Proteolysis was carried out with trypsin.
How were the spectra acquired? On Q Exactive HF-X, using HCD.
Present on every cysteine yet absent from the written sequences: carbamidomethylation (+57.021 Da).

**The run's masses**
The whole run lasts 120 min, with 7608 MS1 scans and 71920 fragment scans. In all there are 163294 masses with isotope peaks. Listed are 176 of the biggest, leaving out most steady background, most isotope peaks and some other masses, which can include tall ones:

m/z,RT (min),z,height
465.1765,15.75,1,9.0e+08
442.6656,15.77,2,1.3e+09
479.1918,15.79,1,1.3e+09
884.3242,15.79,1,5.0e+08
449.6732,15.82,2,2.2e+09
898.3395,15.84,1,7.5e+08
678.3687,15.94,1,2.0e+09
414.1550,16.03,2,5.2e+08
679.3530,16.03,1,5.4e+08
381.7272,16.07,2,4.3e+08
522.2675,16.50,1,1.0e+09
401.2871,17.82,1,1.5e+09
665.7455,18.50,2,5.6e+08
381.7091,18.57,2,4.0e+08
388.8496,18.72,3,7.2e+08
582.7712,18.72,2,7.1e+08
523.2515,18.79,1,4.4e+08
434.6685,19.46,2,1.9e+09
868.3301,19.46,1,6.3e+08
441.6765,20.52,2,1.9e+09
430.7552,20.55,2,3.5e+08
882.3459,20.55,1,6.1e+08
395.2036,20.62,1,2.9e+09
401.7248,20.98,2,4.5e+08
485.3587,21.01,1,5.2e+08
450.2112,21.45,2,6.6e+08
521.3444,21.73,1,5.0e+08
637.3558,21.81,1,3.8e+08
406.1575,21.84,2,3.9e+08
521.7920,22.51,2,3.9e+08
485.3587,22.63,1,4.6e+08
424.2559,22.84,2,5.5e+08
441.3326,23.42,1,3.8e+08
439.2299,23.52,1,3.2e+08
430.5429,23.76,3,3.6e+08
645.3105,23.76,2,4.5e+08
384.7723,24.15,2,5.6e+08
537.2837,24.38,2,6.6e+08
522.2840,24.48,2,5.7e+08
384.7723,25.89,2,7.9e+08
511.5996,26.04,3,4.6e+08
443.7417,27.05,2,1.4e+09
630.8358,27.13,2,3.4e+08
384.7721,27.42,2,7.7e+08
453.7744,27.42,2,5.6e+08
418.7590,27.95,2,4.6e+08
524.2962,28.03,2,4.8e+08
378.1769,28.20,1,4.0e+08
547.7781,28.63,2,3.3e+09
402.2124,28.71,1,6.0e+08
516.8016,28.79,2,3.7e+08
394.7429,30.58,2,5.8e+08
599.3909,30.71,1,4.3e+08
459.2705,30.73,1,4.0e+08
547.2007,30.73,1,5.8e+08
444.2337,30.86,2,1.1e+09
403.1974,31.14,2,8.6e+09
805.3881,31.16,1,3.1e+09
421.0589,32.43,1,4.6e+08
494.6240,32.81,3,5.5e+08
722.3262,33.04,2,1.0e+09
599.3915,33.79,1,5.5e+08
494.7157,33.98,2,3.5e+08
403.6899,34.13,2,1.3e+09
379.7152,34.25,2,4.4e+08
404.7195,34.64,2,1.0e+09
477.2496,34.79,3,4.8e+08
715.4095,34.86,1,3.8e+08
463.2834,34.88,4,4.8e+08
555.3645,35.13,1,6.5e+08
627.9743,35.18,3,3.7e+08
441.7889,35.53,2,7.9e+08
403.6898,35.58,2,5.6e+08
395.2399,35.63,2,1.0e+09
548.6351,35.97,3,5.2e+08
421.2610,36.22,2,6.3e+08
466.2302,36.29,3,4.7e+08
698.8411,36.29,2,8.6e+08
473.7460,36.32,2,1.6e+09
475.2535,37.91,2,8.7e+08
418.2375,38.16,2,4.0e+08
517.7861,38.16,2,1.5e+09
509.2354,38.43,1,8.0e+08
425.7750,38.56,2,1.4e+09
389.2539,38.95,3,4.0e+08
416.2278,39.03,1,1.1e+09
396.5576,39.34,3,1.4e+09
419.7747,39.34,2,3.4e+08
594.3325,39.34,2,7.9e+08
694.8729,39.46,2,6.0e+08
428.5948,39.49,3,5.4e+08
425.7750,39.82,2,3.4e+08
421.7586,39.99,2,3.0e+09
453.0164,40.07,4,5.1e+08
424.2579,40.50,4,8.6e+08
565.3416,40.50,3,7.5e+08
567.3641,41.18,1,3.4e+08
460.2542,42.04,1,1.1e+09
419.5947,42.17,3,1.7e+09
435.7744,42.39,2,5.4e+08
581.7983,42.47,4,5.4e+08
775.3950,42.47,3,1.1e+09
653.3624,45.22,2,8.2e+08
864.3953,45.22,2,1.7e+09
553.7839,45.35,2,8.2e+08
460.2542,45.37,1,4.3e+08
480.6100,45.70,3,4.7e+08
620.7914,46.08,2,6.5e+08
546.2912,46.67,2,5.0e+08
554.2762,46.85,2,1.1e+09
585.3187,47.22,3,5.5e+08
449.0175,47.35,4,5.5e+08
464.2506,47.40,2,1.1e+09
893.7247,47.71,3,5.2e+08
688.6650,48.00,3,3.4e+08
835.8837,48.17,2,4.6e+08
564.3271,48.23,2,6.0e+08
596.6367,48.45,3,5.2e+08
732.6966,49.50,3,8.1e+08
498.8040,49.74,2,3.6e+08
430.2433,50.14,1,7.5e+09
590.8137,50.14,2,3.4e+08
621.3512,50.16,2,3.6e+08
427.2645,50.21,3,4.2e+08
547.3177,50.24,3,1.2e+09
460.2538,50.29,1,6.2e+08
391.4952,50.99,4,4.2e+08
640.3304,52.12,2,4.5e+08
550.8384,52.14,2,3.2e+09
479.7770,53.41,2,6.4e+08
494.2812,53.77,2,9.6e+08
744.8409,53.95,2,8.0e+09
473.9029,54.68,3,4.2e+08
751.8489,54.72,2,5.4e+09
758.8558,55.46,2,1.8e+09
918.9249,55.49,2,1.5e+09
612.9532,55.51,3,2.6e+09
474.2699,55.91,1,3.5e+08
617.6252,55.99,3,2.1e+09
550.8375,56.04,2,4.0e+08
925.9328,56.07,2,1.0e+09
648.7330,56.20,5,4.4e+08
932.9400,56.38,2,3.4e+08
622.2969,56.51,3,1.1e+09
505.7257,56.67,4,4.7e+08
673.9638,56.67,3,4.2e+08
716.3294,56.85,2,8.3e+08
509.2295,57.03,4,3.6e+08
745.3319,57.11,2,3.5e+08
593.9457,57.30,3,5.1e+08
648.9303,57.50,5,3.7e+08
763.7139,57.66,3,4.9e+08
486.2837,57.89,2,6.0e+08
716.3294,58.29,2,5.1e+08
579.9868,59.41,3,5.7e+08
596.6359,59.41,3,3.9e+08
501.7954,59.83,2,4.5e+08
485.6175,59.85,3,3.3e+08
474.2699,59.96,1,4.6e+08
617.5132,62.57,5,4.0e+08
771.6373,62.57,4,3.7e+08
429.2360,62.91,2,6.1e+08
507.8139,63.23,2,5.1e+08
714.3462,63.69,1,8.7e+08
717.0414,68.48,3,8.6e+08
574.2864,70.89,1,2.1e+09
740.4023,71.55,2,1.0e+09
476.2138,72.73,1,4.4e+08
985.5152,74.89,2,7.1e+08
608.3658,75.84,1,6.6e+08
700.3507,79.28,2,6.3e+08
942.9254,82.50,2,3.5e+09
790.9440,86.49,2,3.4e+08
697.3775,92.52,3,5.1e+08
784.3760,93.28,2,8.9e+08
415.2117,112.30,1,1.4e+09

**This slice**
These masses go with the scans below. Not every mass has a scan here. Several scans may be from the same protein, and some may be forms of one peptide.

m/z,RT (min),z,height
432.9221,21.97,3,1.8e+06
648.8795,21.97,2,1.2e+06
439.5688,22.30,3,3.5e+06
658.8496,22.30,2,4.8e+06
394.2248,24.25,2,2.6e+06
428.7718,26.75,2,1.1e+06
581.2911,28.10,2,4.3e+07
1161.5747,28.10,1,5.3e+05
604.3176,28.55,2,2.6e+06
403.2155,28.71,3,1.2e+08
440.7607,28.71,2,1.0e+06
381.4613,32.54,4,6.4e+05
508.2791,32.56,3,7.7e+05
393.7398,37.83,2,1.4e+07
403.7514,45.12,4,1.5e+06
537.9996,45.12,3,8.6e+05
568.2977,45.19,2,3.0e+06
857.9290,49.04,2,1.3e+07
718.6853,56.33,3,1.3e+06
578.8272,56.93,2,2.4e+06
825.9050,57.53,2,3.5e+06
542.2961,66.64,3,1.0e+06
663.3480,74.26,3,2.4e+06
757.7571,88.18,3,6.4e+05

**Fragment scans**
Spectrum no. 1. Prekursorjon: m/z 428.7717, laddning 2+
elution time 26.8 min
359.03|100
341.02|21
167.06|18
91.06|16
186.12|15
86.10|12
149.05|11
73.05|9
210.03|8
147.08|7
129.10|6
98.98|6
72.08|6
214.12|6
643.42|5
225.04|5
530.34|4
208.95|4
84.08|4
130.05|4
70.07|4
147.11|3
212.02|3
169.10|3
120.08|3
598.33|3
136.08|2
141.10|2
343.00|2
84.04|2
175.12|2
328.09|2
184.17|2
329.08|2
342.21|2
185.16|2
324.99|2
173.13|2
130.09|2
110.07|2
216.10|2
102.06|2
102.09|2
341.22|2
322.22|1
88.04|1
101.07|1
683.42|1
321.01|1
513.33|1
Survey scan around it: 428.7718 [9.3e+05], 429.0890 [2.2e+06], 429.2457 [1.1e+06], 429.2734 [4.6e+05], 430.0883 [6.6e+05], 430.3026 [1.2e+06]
Assignments: no ion series assigned
Leading candidate: unassigned

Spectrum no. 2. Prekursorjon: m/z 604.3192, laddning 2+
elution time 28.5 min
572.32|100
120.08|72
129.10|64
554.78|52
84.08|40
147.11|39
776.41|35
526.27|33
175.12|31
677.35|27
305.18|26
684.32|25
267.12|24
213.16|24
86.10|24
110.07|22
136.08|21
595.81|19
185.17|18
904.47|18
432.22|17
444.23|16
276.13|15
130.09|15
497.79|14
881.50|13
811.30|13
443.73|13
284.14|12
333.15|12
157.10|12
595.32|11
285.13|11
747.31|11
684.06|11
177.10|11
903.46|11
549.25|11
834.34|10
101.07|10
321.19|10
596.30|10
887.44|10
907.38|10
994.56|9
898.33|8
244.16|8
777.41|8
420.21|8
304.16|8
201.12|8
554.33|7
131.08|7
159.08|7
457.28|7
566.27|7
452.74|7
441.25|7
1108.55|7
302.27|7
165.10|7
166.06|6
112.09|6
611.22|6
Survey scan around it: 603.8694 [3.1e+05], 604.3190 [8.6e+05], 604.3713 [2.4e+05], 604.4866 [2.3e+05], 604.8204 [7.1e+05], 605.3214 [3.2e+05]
Assignments: F immonium at 120.08; a2 at 129.10; y10^2 at 554.78; K-NH3 immonium at 84.08; y1 at 147.11; y7 at 776.41; y9^2 at 526.27; y6 at 677.35; y3 at 305.18; parent-NH3^2 at 595.81; y8 at 904.47; b4 at 432.22; y8-NH3^2 at 444.23; internal FQ at 276.13; y1-NH3 at 130.09; y8-H2O^2 at 443.73; internal GFQ at 333.15; b2 at 157.10; parent-H2O^2 at 595.32; b8 at 903.46; y5 at 549.25; Q immonium at 101.07; b6-H2O^2 at 321.19; y8-NH3 at 887.44; y4 at 420.21; b3 at 304.16; internal GT-CO at 131.08; internal GT at 159.08; y8^2 at 452.74; y10 at 1108.55
Leading candidate: VGFQVKEDGTK
Reliability: firm, 99%
Not ruled out: none

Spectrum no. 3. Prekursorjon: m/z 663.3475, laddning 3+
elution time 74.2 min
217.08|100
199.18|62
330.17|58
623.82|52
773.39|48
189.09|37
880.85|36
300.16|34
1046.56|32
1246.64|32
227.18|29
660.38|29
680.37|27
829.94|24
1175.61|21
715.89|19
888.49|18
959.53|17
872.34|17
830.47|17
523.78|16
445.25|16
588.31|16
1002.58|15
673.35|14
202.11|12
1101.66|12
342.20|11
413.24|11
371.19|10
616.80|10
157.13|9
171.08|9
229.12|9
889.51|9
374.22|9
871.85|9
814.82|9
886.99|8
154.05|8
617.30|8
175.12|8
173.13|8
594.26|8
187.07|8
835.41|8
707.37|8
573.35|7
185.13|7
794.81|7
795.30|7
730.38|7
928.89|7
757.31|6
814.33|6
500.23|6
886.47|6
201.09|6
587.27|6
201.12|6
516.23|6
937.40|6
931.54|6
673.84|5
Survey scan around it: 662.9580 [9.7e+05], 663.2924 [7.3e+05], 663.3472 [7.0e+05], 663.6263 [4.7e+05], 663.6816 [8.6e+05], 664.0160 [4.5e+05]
Assignments: b2 at 217.08; internal LI-CO at 199.18; b3 at 330.17; y13^2 at 623.82; y16^2 at 773.39; a2 at 189.09; internal IDA at 300.16; y11 at 1046.56; y13 at 1246.64; internal LI at 227.18; y7 at 660.38; y14^2 at 680.37; y17^2 at 829.94; y12 at 1175.61; y15^2 at 715.89; y9 at 888.49; y10 at 959.53; y11^2 at 523.78; y5 at 445.25; y12^2 at 588.31; internal LID at 342.20; internal LIDA at 413.24; internal DAIA at 371.19; internal AI-CO at 157.13; internal ID at 229.12; y4 at 374.22; y1 at 175.12; internal IS-CO at 173.13; internal DA at 187.07; y15-NH3^2 at 707.37; y6 at 573.35; internal AI at 185.13; y18^2 at 886.47; internal AE at 201.09; internal IS at 201.12
Leading candidate: SELIDAIAESADISKAAAGR
Reliability: firm, 99%
Not ruled out: none

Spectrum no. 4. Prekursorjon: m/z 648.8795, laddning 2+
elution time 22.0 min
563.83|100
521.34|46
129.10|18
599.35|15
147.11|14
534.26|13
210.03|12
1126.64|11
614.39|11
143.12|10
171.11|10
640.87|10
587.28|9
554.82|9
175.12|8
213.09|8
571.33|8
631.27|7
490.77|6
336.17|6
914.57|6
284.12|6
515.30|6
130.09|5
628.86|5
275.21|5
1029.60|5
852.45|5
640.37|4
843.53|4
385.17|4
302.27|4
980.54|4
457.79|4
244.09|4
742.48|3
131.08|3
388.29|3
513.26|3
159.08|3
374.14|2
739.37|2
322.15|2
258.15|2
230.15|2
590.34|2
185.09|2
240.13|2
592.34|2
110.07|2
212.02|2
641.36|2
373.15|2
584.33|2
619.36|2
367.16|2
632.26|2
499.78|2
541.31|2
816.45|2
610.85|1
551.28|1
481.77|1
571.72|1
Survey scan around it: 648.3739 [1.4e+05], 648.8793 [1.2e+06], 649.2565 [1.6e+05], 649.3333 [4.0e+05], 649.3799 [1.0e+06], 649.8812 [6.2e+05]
Assignments: y10^2 at 563.83; y1-H2O at 129.10; y11^2 at 599.35; y1 at 147.11; y10 at 1126.64; y5 at 614.39; a2 at 143.12; b2 at 171.11; y10-H2O^2 at 554.82; internal PD at 213.09; y8 at 914.57; internal APD at 284.12; y9^2 at 515.30; y1-NH3 at 130.09; y2 at 275.21; y9 at 1029.60; parent-NH3^2 at 640.37; y7 at 843.53; internal PDAT at 385.17; y8^2 at 457.79; y6 at 742.48; y3 at 388.29; internal PDATK at 513.26; internal TK at 230.15; y11-H2O^2 at 590.34; internal PD-CO at 185.09
Leading candidate: VAPDATKPEIKK
Reliability: firm, 99%
Not ruled out: none

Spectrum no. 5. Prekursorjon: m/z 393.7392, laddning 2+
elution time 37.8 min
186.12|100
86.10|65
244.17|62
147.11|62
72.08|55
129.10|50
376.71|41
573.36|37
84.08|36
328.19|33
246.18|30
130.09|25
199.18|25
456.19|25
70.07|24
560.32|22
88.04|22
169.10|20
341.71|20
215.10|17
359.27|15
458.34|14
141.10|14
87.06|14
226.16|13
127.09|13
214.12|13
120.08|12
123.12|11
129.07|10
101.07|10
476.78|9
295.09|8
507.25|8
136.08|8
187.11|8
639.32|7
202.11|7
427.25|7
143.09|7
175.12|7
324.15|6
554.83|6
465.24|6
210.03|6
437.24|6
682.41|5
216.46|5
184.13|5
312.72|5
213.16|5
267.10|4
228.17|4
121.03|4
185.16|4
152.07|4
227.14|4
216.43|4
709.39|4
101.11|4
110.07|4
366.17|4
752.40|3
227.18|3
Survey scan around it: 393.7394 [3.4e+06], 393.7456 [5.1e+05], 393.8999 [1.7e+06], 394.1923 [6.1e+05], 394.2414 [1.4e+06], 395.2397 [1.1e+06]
Assignments: a2 at 186.12; L/I immonium at 86.10; y1 at 147.11; V immonium at 72.08; y1-H2O at 129.10; y5 at 573.36; K-NH3 immonium at 84.08; internal DVL at 328.19; y2 at 246.18; y1-NH3 at 130.09; D immonium at 88.04; y3 at 359.27; y4 at 458.34; a1 at 87.06; b2 at 214.12; internal VDVL at 427.25; y2-H2O at 228.17; K immonium at 101.11
Leading candidate: NVDVLVK
Reliability: good, 90%
Not ruled out: none

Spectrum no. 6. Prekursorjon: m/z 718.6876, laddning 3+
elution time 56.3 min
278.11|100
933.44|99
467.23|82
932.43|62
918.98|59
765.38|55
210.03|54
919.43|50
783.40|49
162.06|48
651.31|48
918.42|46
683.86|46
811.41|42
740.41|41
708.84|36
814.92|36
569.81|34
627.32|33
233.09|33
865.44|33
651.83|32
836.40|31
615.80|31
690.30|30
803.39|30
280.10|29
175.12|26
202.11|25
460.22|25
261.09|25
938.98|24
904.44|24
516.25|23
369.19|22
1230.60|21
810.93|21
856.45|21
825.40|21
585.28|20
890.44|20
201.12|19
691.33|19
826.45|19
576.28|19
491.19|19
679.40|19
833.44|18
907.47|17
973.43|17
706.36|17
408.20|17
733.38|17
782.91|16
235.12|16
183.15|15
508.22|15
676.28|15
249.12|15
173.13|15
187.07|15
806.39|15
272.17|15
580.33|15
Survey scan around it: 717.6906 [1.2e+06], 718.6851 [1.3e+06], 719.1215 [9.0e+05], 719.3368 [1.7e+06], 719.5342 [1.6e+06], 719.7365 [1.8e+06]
Assignments: b13 at 1230.60; b2 at 201.12; y13^2 at 733.38; a2 at 173.13; y6-NH3 at 806.39
Leading candidate: SLDSQGTGLANVSTSFDWVR(+14.02)
Reliability: speculative, 30%
Not ruled out: APSPDPQLVAKCDELTQER, speculative, 5%; something unlisted, fair, 65%
More than one sequence is compatible with the scan.

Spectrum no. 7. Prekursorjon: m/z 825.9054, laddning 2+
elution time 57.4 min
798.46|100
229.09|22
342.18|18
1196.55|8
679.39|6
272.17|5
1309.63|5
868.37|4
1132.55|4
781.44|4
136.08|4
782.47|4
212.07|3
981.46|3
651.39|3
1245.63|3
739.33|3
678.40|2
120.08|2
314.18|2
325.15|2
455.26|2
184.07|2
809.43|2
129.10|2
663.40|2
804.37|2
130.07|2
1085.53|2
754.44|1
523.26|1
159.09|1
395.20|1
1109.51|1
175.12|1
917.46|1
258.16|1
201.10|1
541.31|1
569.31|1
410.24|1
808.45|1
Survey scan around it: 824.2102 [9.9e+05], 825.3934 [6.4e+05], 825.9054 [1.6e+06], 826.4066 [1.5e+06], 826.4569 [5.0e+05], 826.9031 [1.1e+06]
Assignments: b2 at 229.09; b3 at 342.18; y10 at 1196.55; y11 at 1309.63; y7 at 868.37; b2-NH3 at 212.07; y8 at 981.46; y6 at 739.33; a3 at 314.18; b3-NH3 at 325.15; b4 at 455.26; y1-H2O at 129.10; y9 at 1109.51; a2 at 201.10
Leading candidate: NNIISQLEAEQM(+31.99)TK
Reliability: good, 85%
Not ruled out: something unlisted, speculative, 15%

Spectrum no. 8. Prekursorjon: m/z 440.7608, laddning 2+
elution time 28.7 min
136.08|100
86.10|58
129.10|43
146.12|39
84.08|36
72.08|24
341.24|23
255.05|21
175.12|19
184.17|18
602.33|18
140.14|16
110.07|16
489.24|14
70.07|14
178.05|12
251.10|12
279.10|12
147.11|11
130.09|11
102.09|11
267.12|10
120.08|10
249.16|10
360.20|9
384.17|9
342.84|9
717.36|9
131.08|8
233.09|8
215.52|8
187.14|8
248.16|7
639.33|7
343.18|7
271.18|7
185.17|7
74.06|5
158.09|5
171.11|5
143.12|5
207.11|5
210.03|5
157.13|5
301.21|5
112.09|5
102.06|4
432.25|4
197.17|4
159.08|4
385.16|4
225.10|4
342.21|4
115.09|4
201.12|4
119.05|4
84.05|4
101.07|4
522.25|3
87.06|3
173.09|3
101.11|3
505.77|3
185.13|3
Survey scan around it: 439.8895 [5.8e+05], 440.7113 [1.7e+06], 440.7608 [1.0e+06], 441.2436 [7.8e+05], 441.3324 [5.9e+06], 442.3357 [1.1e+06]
Assignments: Y immonium at 136.08; L/I immonium at 86.10; y1-H2O at 129.10; K-NH3 immonium at 84.08; y1 at 147.11; y1-NH3 at 130.09; y2 at 248.16; y5 at 639.33; T immonium at 74.06; parent-NH3^2 at 432.25; a1 at 101.11
Leading candidate: KLLDYTK
Reliability: good, 90%
Not ruled out: none
Probably co-isolated: YDIEQGR, 2+, precursor 440.71. Ions: y1 at 175.12; b2 at 279.10; y3 at 360.20; y4 at 489.24; y5 at 602.33; y6 at 717.36

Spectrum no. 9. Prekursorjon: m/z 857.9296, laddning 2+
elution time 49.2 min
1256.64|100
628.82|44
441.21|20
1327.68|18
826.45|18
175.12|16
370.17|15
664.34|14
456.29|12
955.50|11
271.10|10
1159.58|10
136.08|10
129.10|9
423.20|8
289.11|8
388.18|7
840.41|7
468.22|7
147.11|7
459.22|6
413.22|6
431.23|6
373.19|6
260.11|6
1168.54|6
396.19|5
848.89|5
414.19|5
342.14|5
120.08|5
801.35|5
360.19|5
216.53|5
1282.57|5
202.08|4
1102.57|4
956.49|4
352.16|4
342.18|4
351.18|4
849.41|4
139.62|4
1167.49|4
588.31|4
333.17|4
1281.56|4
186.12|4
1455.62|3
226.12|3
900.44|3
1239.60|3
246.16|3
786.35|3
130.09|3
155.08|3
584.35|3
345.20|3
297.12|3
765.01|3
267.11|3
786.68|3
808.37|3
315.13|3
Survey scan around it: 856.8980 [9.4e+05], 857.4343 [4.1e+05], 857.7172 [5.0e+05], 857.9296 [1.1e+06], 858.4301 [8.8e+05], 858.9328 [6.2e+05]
Assignments: y12 at 1256.64; y12^2 at 628.82; b6-H2O at 441.21; y13 at 1327.68; y8 at 826.45; y1 at 175.12; b5-H2O at 370.17; y13^2 at 664.34; y4 at 456.29; y9 at 955.50; b4-H2O at 271.10; y11 at 1159.58; b4 at 289.11; b5 at 388.18; b6 at 459.22; internal APGF at 373.19; F immonium at 120.08; a5 at 360.19; b3 at 202.08; y10 at 1102.57; internal QP at 226.12; y2 at 246.16; internal PG at 155.08; y5 at 584.35
Leading candidate: SGGSVAPGFEGGQQPLAR
Reliability: firm, 99%
Not ruled out: none

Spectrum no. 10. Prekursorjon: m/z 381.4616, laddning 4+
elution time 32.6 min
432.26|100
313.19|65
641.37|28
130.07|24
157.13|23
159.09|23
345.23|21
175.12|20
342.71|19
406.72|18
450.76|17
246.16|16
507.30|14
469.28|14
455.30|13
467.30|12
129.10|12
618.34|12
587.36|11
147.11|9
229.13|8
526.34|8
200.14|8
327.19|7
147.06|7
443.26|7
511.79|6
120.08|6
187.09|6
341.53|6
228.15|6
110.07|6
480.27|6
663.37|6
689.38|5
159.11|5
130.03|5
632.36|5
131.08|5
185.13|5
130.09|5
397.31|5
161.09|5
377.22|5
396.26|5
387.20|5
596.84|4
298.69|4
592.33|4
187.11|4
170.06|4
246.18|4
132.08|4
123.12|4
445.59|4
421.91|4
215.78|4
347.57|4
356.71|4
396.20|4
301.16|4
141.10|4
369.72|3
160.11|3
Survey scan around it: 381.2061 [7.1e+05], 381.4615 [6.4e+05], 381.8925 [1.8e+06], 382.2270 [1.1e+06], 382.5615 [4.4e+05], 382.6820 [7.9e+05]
Assignments: y1 at 175.12; y8^2 at 443.26; y9^2 at 511.79; F immonium at 120.08; y9^3 at 341.53; H immonium at 110.07; y12^2 at 632.36; a2 at 161.09; y11^2 at 596.84; y5^2 at 298.69; y13^3 at 445.59; y12^3 at 421.91; y7^2 at 369.72
Leading candidate: TSAAGIHFAAPPARR
Reliability: good, 90%
Not ruled out: none

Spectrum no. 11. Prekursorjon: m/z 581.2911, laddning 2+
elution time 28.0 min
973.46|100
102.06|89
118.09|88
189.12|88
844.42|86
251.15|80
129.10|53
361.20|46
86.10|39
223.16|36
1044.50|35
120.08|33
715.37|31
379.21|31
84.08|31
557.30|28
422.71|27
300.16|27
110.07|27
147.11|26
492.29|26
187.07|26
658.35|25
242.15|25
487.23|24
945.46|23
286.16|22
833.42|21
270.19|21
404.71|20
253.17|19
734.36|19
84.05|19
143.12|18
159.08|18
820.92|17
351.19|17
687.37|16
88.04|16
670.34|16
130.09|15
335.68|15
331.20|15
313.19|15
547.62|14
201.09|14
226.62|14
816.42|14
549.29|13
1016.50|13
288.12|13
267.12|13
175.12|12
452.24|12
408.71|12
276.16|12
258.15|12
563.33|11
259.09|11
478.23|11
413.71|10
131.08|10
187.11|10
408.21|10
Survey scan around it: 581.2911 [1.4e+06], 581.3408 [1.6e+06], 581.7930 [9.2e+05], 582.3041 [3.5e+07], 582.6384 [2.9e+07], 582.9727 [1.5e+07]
Assignments: b9 at 973.46; E immonium at 102.06; y1 at 118.09; y2 at 189.12; b8 at 844.42; L/I immonium at 86.10; b10 at 1044.50; b7 at 715.37; b5 at 557.30; b8^2 at 422.71; y3-H2O at 300.16; b6 at 658.35; b9^2 at 487.23; a9 at 945.46; b2 at 270.19; b2-NH3 at 253.17; E-H2O immonium at 84.05; a8 at 816.42; a10 at 1016.50; internal TGE at 288.12; b9-H2O^2 at 478.23; b8-H2O^2 at 413.71
Leading candidate: IRTGETGEEAV
Reliability: firm, 99%
Not ruled out: none

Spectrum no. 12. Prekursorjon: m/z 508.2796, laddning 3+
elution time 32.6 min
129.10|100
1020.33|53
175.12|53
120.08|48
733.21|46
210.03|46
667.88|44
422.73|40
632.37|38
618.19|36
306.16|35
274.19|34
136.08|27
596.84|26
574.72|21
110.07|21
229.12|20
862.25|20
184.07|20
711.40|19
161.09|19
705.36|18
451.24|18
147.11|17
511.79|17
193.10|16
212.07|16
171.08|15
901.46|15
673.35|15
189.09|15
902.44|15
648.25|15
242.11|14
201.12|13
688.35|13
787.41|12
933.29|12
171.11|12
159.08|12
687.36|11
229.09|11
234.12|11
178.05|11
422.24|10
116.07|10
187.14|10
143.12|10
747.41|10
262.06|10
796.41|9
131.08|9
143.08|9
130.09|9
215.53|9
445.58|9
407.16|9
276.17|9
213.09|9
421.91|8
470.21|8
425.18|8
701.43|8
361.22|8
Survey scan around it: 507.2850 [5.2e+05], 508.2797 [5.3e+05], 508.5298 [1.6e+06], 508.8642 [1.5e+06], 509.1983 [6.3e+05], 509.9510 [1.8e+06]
The same neutral mass as scan 10, at another charge and at about the same time. Shared peaks include that scan's y1, y9^2, y11^2, y12^2, y12^3 and y13^3.
Assignments: y1 at 175.12; F immonium at 120.08; y13^2 at 667.88; y12^2 at 632.37; y11^2 at 596.84; H immonium at 110.07; y14^2 at 711.40; a2 at 161.09; y9^2 at 511.79; b2-H2O at 171.08; b2 at 189.09; b3-H2O at 242.11; y12^3+i at 422.24; y13^3 at 445.58; y12^3 at 421.91
Leading candidate: TSAAGIHFAAPPARR
Reliability: good, 90%
Not ruled out: none

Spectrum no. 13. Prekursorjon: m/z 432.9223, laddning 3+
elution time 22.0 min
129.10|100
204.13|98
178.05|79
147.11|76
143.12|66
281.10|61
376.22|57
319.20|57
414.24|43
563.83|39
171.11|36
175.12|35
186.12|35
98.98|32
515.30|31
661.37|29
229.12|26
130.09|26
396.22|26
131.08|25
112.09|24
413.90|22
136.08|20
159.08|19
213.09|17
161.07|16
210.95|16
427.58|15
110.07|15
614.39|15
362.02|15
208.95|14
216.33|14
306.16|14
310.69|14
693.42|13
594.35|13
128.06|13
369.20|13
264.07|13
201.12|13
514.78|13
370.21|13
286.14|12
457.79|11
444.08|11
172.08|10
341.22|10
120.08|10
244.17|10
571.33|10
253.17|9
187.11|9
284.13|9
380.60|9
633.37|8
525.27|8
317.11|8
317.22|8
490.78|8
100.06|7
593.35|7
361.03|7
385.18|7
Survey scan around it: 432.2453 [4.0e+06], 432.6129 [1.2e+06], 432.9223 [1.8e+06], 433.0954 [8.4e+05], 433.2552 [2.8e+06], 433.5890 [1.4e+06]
The same neutral mass as scan 4, at another charge and at about the same time. Shared peaks include scan 4's b2, y1, y5, y8^2, y9^2 and y10^2.
Assignments: y1-H2O at 129.10; y1 at 147.11; a2 at 143.12; y10^3 at 376.22; y10^2 at 563.83; b2 at 171.11; y9^2 at 515.30; y1-NH3 at 130.09; y5 at 614.39; y8^2 at 457.79
Leading candidate: VAPDATKPEIKK
Reliability: good, 90%
Not ruled out: none

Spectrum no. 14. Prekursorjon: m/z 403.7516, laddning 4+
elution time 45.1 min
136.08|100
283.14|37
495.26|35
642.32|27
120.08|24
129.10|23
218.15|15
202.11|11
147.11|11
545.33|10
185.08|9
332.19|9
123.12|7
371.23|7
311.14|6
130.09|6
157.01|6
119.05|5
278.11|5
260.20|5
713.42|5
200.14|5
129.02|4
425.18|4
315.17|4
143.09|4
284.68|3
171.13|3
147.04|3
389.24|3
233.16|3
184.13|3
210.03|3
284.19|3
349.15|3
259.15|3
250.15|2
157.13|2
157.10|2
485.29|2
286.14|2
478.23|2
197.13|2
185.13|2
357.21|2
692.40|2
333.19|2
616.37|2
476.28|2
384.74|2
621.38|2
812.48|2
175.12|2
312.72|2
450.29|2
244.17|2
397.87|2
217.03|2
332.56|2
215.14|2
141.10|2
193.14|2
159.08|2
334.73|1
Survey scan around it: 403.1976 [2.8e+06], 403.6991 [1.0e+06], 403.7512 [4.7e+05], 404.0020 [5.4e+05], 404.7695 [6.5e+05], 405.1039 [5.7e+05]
Assignments: Y immonium at 136.08; y1-H2O at 129.10; y1 at 147.11; y5 at 545.33; y3-H2O at 371.23; y1-NH3 at 130.09; y2 at 260.20; y7 at 713.42; y3 at 389.24; a2 at 157.13; internal GVE at 286.14; b2 at 185.13; y7^2 at 357.21; y6 at 616.37; b4 at 476.28; y8 at 812.48; b8^2 at 450.29
Leading candidate: IAKYPVKVPAGVEIK
Reliability: firm, 99%
Not ruled out: none

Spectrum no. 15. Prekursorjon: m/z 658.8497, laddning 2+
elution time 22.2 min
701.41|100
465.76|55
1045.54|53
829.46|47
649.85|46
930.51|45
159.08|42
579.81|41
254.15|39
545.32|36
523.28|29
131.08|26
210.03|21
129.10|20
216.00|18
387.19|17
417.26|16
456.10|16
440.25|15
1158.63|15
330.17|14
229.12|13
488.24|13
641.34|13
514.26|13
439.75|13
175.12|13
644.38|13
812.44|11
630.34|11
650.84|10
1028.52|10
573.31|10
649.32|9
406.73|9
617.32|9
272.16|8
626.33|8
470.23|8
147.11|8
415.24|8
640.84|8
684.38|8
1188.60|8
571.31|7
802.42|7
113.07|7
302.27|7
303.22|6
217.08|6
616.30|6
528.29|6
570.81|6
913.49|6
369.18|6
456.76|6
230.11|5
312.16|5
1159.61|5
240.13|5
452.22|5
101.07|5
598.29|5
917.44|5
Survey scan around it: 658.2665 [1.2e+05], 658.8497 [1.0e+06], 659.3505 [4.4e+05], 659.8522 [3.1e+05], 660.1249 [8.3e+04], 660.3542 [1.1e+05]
Assignments: y6 at 701.41; y8^2 at 465.76; y9 at 1045.54; y7 at 829.46; parent-H2O^2 at 649.85; y8 at 930.51; b2 at 159.08; y10^2 at 579.81; b3-H2O at 254.15; y4 at 545.32; y9^2 at 523.28; a2 at 131.08; y1-H2O at 129.10; b4 at 387.19; y3 at 417.26; y10 at 1158.63; internal TLD at 330.17; internal LD at 229.12; b5 at 488.24; y9-H2O^2 at 514.26; y5 at 644.38; y7-NH3 at 812.44; y11^2 at 630.34; y9-NH3 at 1028.52; y7-NH3^2 at 406.73; b3 at 272.16; b5-H2O at 470.23; y1 at 147.11; y7^2 at 415.24; y6-NH3 at 684.38; y10-NH3^2 at 571.31; y2 at 303.22; internal DT at 217.08; b6 at 616.30; y4-NH3 at 528.29; y10-H2O^2 at 570.81; y8-NH3 at 913.49; b4-H2O at 369.18; y8-H2O^2 at 456.76; internal TQ at 230.11; internal TLD-H2O at 312.16; Q immonium at 101.07; b6-H2O at 598.29
Leading candidate: GTLDTQGVQNRK
Reliability: firm, 99%
Not ruled out: none

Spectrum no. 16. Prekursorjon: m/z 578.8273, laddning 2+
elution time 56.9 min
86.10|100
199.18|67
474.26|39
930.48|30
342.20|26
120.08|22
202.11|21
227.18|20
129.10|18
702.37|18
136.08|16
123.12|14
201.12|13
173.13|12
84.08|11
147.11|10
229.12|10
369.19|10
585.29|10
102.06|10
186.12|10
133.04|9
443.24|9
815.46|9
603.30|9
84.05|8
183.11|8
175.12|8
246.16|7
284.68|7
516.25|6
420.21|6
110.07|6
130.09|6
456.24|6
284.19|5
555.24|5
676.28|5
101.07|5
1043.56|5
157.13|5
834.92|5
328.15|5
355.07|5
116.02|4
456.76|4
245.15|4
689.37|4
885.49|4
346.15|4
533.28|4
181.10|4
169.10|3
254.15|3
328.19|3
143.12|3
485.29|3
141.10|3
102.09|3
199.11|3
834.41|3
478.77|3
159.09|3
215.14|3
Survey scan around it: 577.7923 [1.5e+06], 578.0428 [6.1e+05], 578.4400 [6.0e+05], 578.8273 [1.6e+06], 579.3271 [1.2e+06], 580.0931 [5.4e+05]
Assignments: L/I immonium at 86.10; a2 at 199.18; y4 at 474.26; y8 at 930.48; b3 at 342.20; b2 at 227.18; y1-H2O at 129.10; y6 at 702.37; internal LD-CO at 201.12; K-NH3 immonium at 84.08; y1 at 147.11; internal LD at 229.12; y5-H2O at 585.29; E immonium at 102.06; y7 at 815.46; y5 at 603.30; E-H2O immonium at 84.05; y1-NH3 at 130.09; y4-H2O at 456.24; y9 at 1043.56; internal EPT at 328.15; internal PT-H2O at 181.10; internal DIV at 328.19; internal PT at 199.11
Leading candidate: LLDIVEPTEK
Reliability: firm, 99%
Not ruled out: none

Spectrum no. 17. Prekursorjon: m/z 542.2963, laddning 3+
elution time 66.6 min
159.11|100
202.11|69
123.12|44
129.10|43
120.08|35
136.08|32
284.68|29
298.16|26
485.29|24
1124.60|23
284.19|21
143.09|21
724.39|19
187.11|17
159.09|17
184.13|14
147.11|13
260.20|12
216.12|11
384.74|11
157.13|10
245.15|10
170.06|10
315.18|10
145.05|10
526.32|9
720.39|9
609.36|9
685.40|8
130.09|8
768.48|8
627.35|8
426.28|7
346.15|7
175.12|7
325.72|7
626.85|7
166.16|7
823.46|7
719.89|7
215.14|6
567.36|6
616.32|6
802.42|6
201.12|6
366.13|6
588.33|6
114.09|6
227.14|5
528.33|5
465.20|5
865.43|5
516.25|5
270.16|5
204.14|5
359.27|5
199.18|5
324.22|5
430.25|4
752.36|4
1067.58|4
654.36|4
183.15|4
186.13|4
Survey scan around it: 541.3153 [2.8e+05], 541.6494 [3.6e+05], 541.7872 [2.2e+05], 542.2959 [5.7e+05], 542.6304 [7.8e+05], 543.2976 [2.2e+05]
Assignments: a2 at 159.11; y1-H2O at 129.10; F immonium at 120.08; Y immonium at 136.08; y10 at 1124.60; y6 at 724.39; b2 at 187.11; W immonium at 159.09; y1 at 147.11; y2 at 260.20; y12^2+i at 720.39; y5 at 609.36; y1-NH3 at 130.09; y11^2+i at 627.35; y11^2 at 626.85; y7 at 823.46; y12^2 at 719.89; b7 at 802.42; internal DSY at 366.13; internal VDSY at 465.20; y3 at 359.27; internal KGPF at 430.25; y9 at 1067.58
Leading candidate: SVWKGPFVDSYVLK
Reliability: firm, 99%
Not ruled out: none

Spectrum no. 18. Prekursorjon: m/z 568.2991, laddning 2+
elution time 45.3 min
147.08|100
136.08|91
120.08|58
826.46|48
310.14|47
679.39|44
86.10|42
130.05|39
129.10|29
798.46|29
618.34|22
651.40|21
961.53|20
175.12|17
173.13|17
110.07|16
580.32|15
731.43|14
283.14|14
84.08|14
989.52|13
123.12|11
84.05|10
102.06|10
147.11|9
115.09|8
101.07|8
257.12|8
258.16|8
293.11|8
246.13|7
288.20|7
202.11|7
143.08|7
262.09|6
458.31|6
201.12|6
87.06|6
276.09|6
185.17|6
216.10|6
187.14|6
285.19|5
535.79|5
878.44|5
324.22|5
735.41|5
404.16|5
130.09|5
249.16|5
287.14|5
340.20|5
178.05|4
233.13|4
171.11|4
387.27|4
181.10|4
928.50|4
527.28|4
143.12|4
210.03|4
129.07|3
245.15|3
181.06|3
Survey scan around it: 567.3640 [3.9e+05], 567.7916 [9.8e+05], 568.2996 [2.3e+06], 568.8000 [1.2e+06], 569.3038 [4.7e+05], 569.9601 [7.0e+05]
Assignments: y1 at 147.08; Y immonium at 136.08; F immonium at 120.08; b8 at 826.46; y2 at 310.14; b7 at 679.39; y1-NH3 at 130.05; a8 at 798.46; a7 at 651.40; a9 at 961.53; b6 at 580.32; b9 at 989.52; Q-NH3 immonium at 84.05; Q immonium at 101.07; b2 at 258.16; y2-NH3 at 293.11; y8 at 878.44; b7^2 at 340.20; y1-H2O at 129.07
Leading candidate: RTPPAGVFYQ
Reliability: firm, 98%
Not ruled out: none

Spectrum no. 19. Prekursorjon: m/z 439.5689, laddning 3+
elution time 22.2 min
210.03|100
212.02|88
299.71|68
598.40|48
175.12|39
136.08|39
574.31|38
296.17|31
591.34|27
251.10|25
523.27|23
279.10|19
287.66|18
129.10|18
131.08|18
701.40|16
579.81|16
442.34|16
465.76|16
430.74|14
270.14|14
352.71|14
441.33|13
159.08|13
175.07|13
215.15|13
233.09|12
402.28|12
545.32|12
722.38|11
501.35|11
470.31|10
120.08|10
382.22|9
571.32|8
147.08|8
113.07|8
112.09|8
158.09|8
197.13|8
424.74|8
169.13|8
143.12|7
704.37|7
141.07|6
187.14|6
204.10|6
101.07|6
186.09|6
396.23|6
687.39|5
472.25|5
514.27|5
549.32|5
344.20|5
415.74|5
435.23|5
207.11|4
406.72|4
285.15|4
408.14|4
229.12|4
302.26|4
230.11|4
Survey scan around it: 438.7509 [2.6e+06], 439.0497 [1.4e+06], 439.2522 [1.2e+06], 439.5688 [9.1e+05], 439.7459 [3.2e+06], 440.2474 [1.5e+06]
The same neutral mass as scan 15, at another charge and at about the same time. Shared peaks include scan 15's b2, y4, y6, y8^2, y9^2 and y10^2.
Assignments: y9^2 at 523.27; y1-H2O at 129.10; a2 at 131.08; y6 at 701.40; y10^2 at 579.81; y8^2 at 465.76; b2 at 159.08; y4 at 545.32; R-NH3 immonium at 112.09; b2-H2O at 141.07; Q immonium at 101.07; y9-H2O^2 at 514.27; y7-NH3^2 at 406.72
Leading candidate: GTLDTQGVQNRK
Reliability: good, 90%
Not ruled out: none

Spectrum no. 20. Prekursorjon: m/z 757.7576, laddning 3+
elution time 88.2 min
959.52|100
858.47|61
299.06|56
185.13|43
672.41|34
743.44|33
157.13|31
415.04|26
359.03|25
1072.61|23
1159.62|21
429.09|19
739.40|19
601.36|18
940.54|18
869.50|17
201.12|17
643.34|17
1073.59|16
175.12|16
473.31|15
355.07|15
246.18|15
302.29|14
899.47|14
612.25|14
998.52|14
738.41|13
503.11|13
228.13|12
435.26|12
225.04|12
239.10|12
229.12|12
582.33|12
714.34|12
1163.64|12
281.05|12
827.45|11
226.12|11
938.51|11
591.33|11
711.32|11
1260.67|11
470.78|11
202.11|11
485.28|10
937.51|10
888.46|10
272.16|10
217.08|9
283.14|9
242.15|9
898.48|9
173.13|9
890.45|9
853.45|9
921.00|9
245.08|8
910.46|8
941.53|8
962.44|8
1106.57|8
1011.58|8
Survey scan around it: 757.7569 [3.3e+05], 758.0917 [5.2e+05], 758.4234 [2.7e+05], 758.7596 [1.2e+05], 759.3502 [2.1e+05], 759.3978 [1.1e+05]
Assignments: y9 at 959.52; y8 at 858.47; b2 at 185.13; y6 at 672.41; y7 at 743.44; a2 at 157.13; y10 at 1072.61; y11 at 1159.62; b8-NH3 at 739.40; y5 at 601.36; b10 at 940.54; b9 at 869.50; internal SL at 201.12; b7 at 643.34; y4 at 473.31; y2 at 246.18; b8-H2O at 738.41; internal LN at 228.13; y12 at 1260.67; b3 at 272.16; internal TD at 217.08; y3^2 at 173.13; b11 at 1011.58
Leading candidate: LASSGLNIIAATSLTDAAQQVVK
Reliability: firm, 99%
Not ruled out: none

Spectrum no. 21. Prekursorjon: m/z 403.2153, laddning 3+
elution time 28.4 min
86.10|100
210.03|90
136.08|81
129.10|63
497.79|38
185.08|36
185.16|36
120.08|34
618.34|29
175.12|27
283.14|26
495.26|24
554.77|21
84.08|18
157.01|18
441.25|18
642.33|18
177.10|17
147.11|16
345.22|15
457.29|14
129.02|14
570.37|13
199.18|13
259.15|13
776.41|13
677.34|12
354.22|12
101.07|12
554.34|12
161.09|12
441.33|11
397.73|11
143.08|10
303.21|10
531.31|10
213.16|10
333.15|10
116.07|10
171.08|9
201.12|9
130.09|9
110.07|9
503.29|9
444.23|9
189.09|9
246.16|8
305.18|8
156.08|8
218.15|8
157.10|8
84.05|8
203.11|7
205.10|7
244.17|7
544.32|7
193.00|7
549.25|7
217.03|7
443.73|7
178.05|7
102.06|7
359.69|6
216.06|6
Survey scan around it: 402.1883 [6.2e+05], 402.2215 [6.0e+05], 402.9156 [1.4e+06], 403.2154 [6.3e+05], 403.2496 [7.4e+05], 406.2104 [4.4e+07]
The same neutral mass as scan 2, in a different charge state and at about the same time. Recurring here: scan 2's b2, y1, y3, y5, y6 and y7.
Assignments: a2 at 129.10; F immonium at 120.08; K-NH3 immonium at 84.08; y1 at 147.11; y7 at 776.41; y6 at 677.34; Q immonium at 101.07; y2-NH3^2 at 116.07; y1-NH3 at 130.09; y8-NH3^2 at 444.23; y3 at 305.18; b2 at 157.10; E-H2O immonium at 84.05; y5 at 549.25; y8-H2O^2 at 443.73; E immonium at 102.06
Leading candidate: VGFQVKEDGTK
Reliability: firm, 99%
Not ruled out: none

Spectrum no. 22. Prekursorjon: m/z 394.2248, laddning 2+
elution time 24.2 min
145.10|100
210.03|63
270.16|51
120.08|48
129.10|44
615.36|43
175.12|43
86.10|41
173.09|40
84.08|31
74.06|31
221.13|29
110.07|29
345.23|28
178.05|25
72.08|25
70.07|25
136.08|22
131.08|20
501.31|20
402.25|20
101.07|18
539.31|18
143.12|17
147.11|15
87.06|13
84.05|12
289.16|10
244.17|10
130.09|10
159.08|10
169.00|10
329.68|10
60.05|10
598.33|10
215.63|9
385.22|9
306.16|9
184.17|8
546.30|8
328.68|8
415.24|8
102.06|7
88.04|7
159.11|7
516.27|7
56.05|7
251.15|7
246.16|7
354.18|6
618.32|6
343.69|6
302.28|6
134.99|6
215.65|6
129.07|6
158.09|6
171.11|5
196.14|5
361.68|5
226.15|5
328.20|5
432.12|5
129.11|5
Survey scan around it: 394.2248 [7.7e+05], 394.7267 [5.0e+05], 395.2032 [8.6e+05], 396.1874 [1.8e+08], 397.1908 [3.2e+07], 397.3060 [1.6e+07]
Assignments: a2 at 145.10; y5 at 615.36; y1 at 175.12; L/I immonium at 86.10; b2 at 173.09; a1 at 74.06; V immonium at 72.08; y4 at 501.31; y3 at 402.25; N immonium at 87.06; y2 at 289.16; y5-NH3 at 598.33; parent-H2O^2 at 385.22; y1-NH3 at 158.09; R immonium at 129.11
Leading candidate: TANVLNR
Reliability: good, 85%
Not ruled out: something unlisted, speculative, 15%

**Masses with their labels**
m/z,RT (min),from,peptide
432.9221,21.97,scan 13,VAPDATKPEIKK
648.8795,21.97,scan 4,VAPDATKPEIKK
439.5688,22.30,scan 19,GTLDTQGVQNRK
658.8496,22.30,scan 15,GTLDTQGVQNRK
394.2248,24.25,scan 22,TANVLNR
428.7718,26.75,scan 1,unassigned
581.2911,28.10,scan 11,IRTGETGEEAV
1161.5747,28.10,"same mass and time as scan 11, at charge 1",IRTGETGEEAV
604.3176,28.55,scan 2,VGFQVKEDGTK
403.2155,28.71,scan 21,VGFQVKEDGTK
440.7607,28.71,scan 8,KLLDYTK
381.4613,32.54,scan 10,TSAAGIHFAAPPARR
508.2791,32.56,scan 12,TSAAGIHFAAPPARR
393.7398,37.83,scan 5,NVDVLVK
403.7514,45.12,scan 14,IAKYPVKVPAGVEIK
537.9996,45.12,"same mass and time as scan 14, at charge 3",IAKYPVKVPAGVEIK
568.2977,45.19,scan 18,RTPPAGVFYQ
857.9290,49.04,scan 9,SGGSVAPGFEGGQQPLAR
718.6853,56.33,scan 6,SLDSQGTGLANVSTSFDWVR(+14.02) (only a guess)
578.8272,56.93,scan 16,LLDIVEPTEK
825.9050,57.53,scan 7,NNIISQLEAEQM(+31.99)TK
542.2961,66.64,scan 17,SVWKGPFVDSYVLK
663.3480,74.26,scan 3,SELIDAIAESADISKAAAGR
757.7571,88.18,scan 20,LASSGLNIIAATSLTDAAQQVVK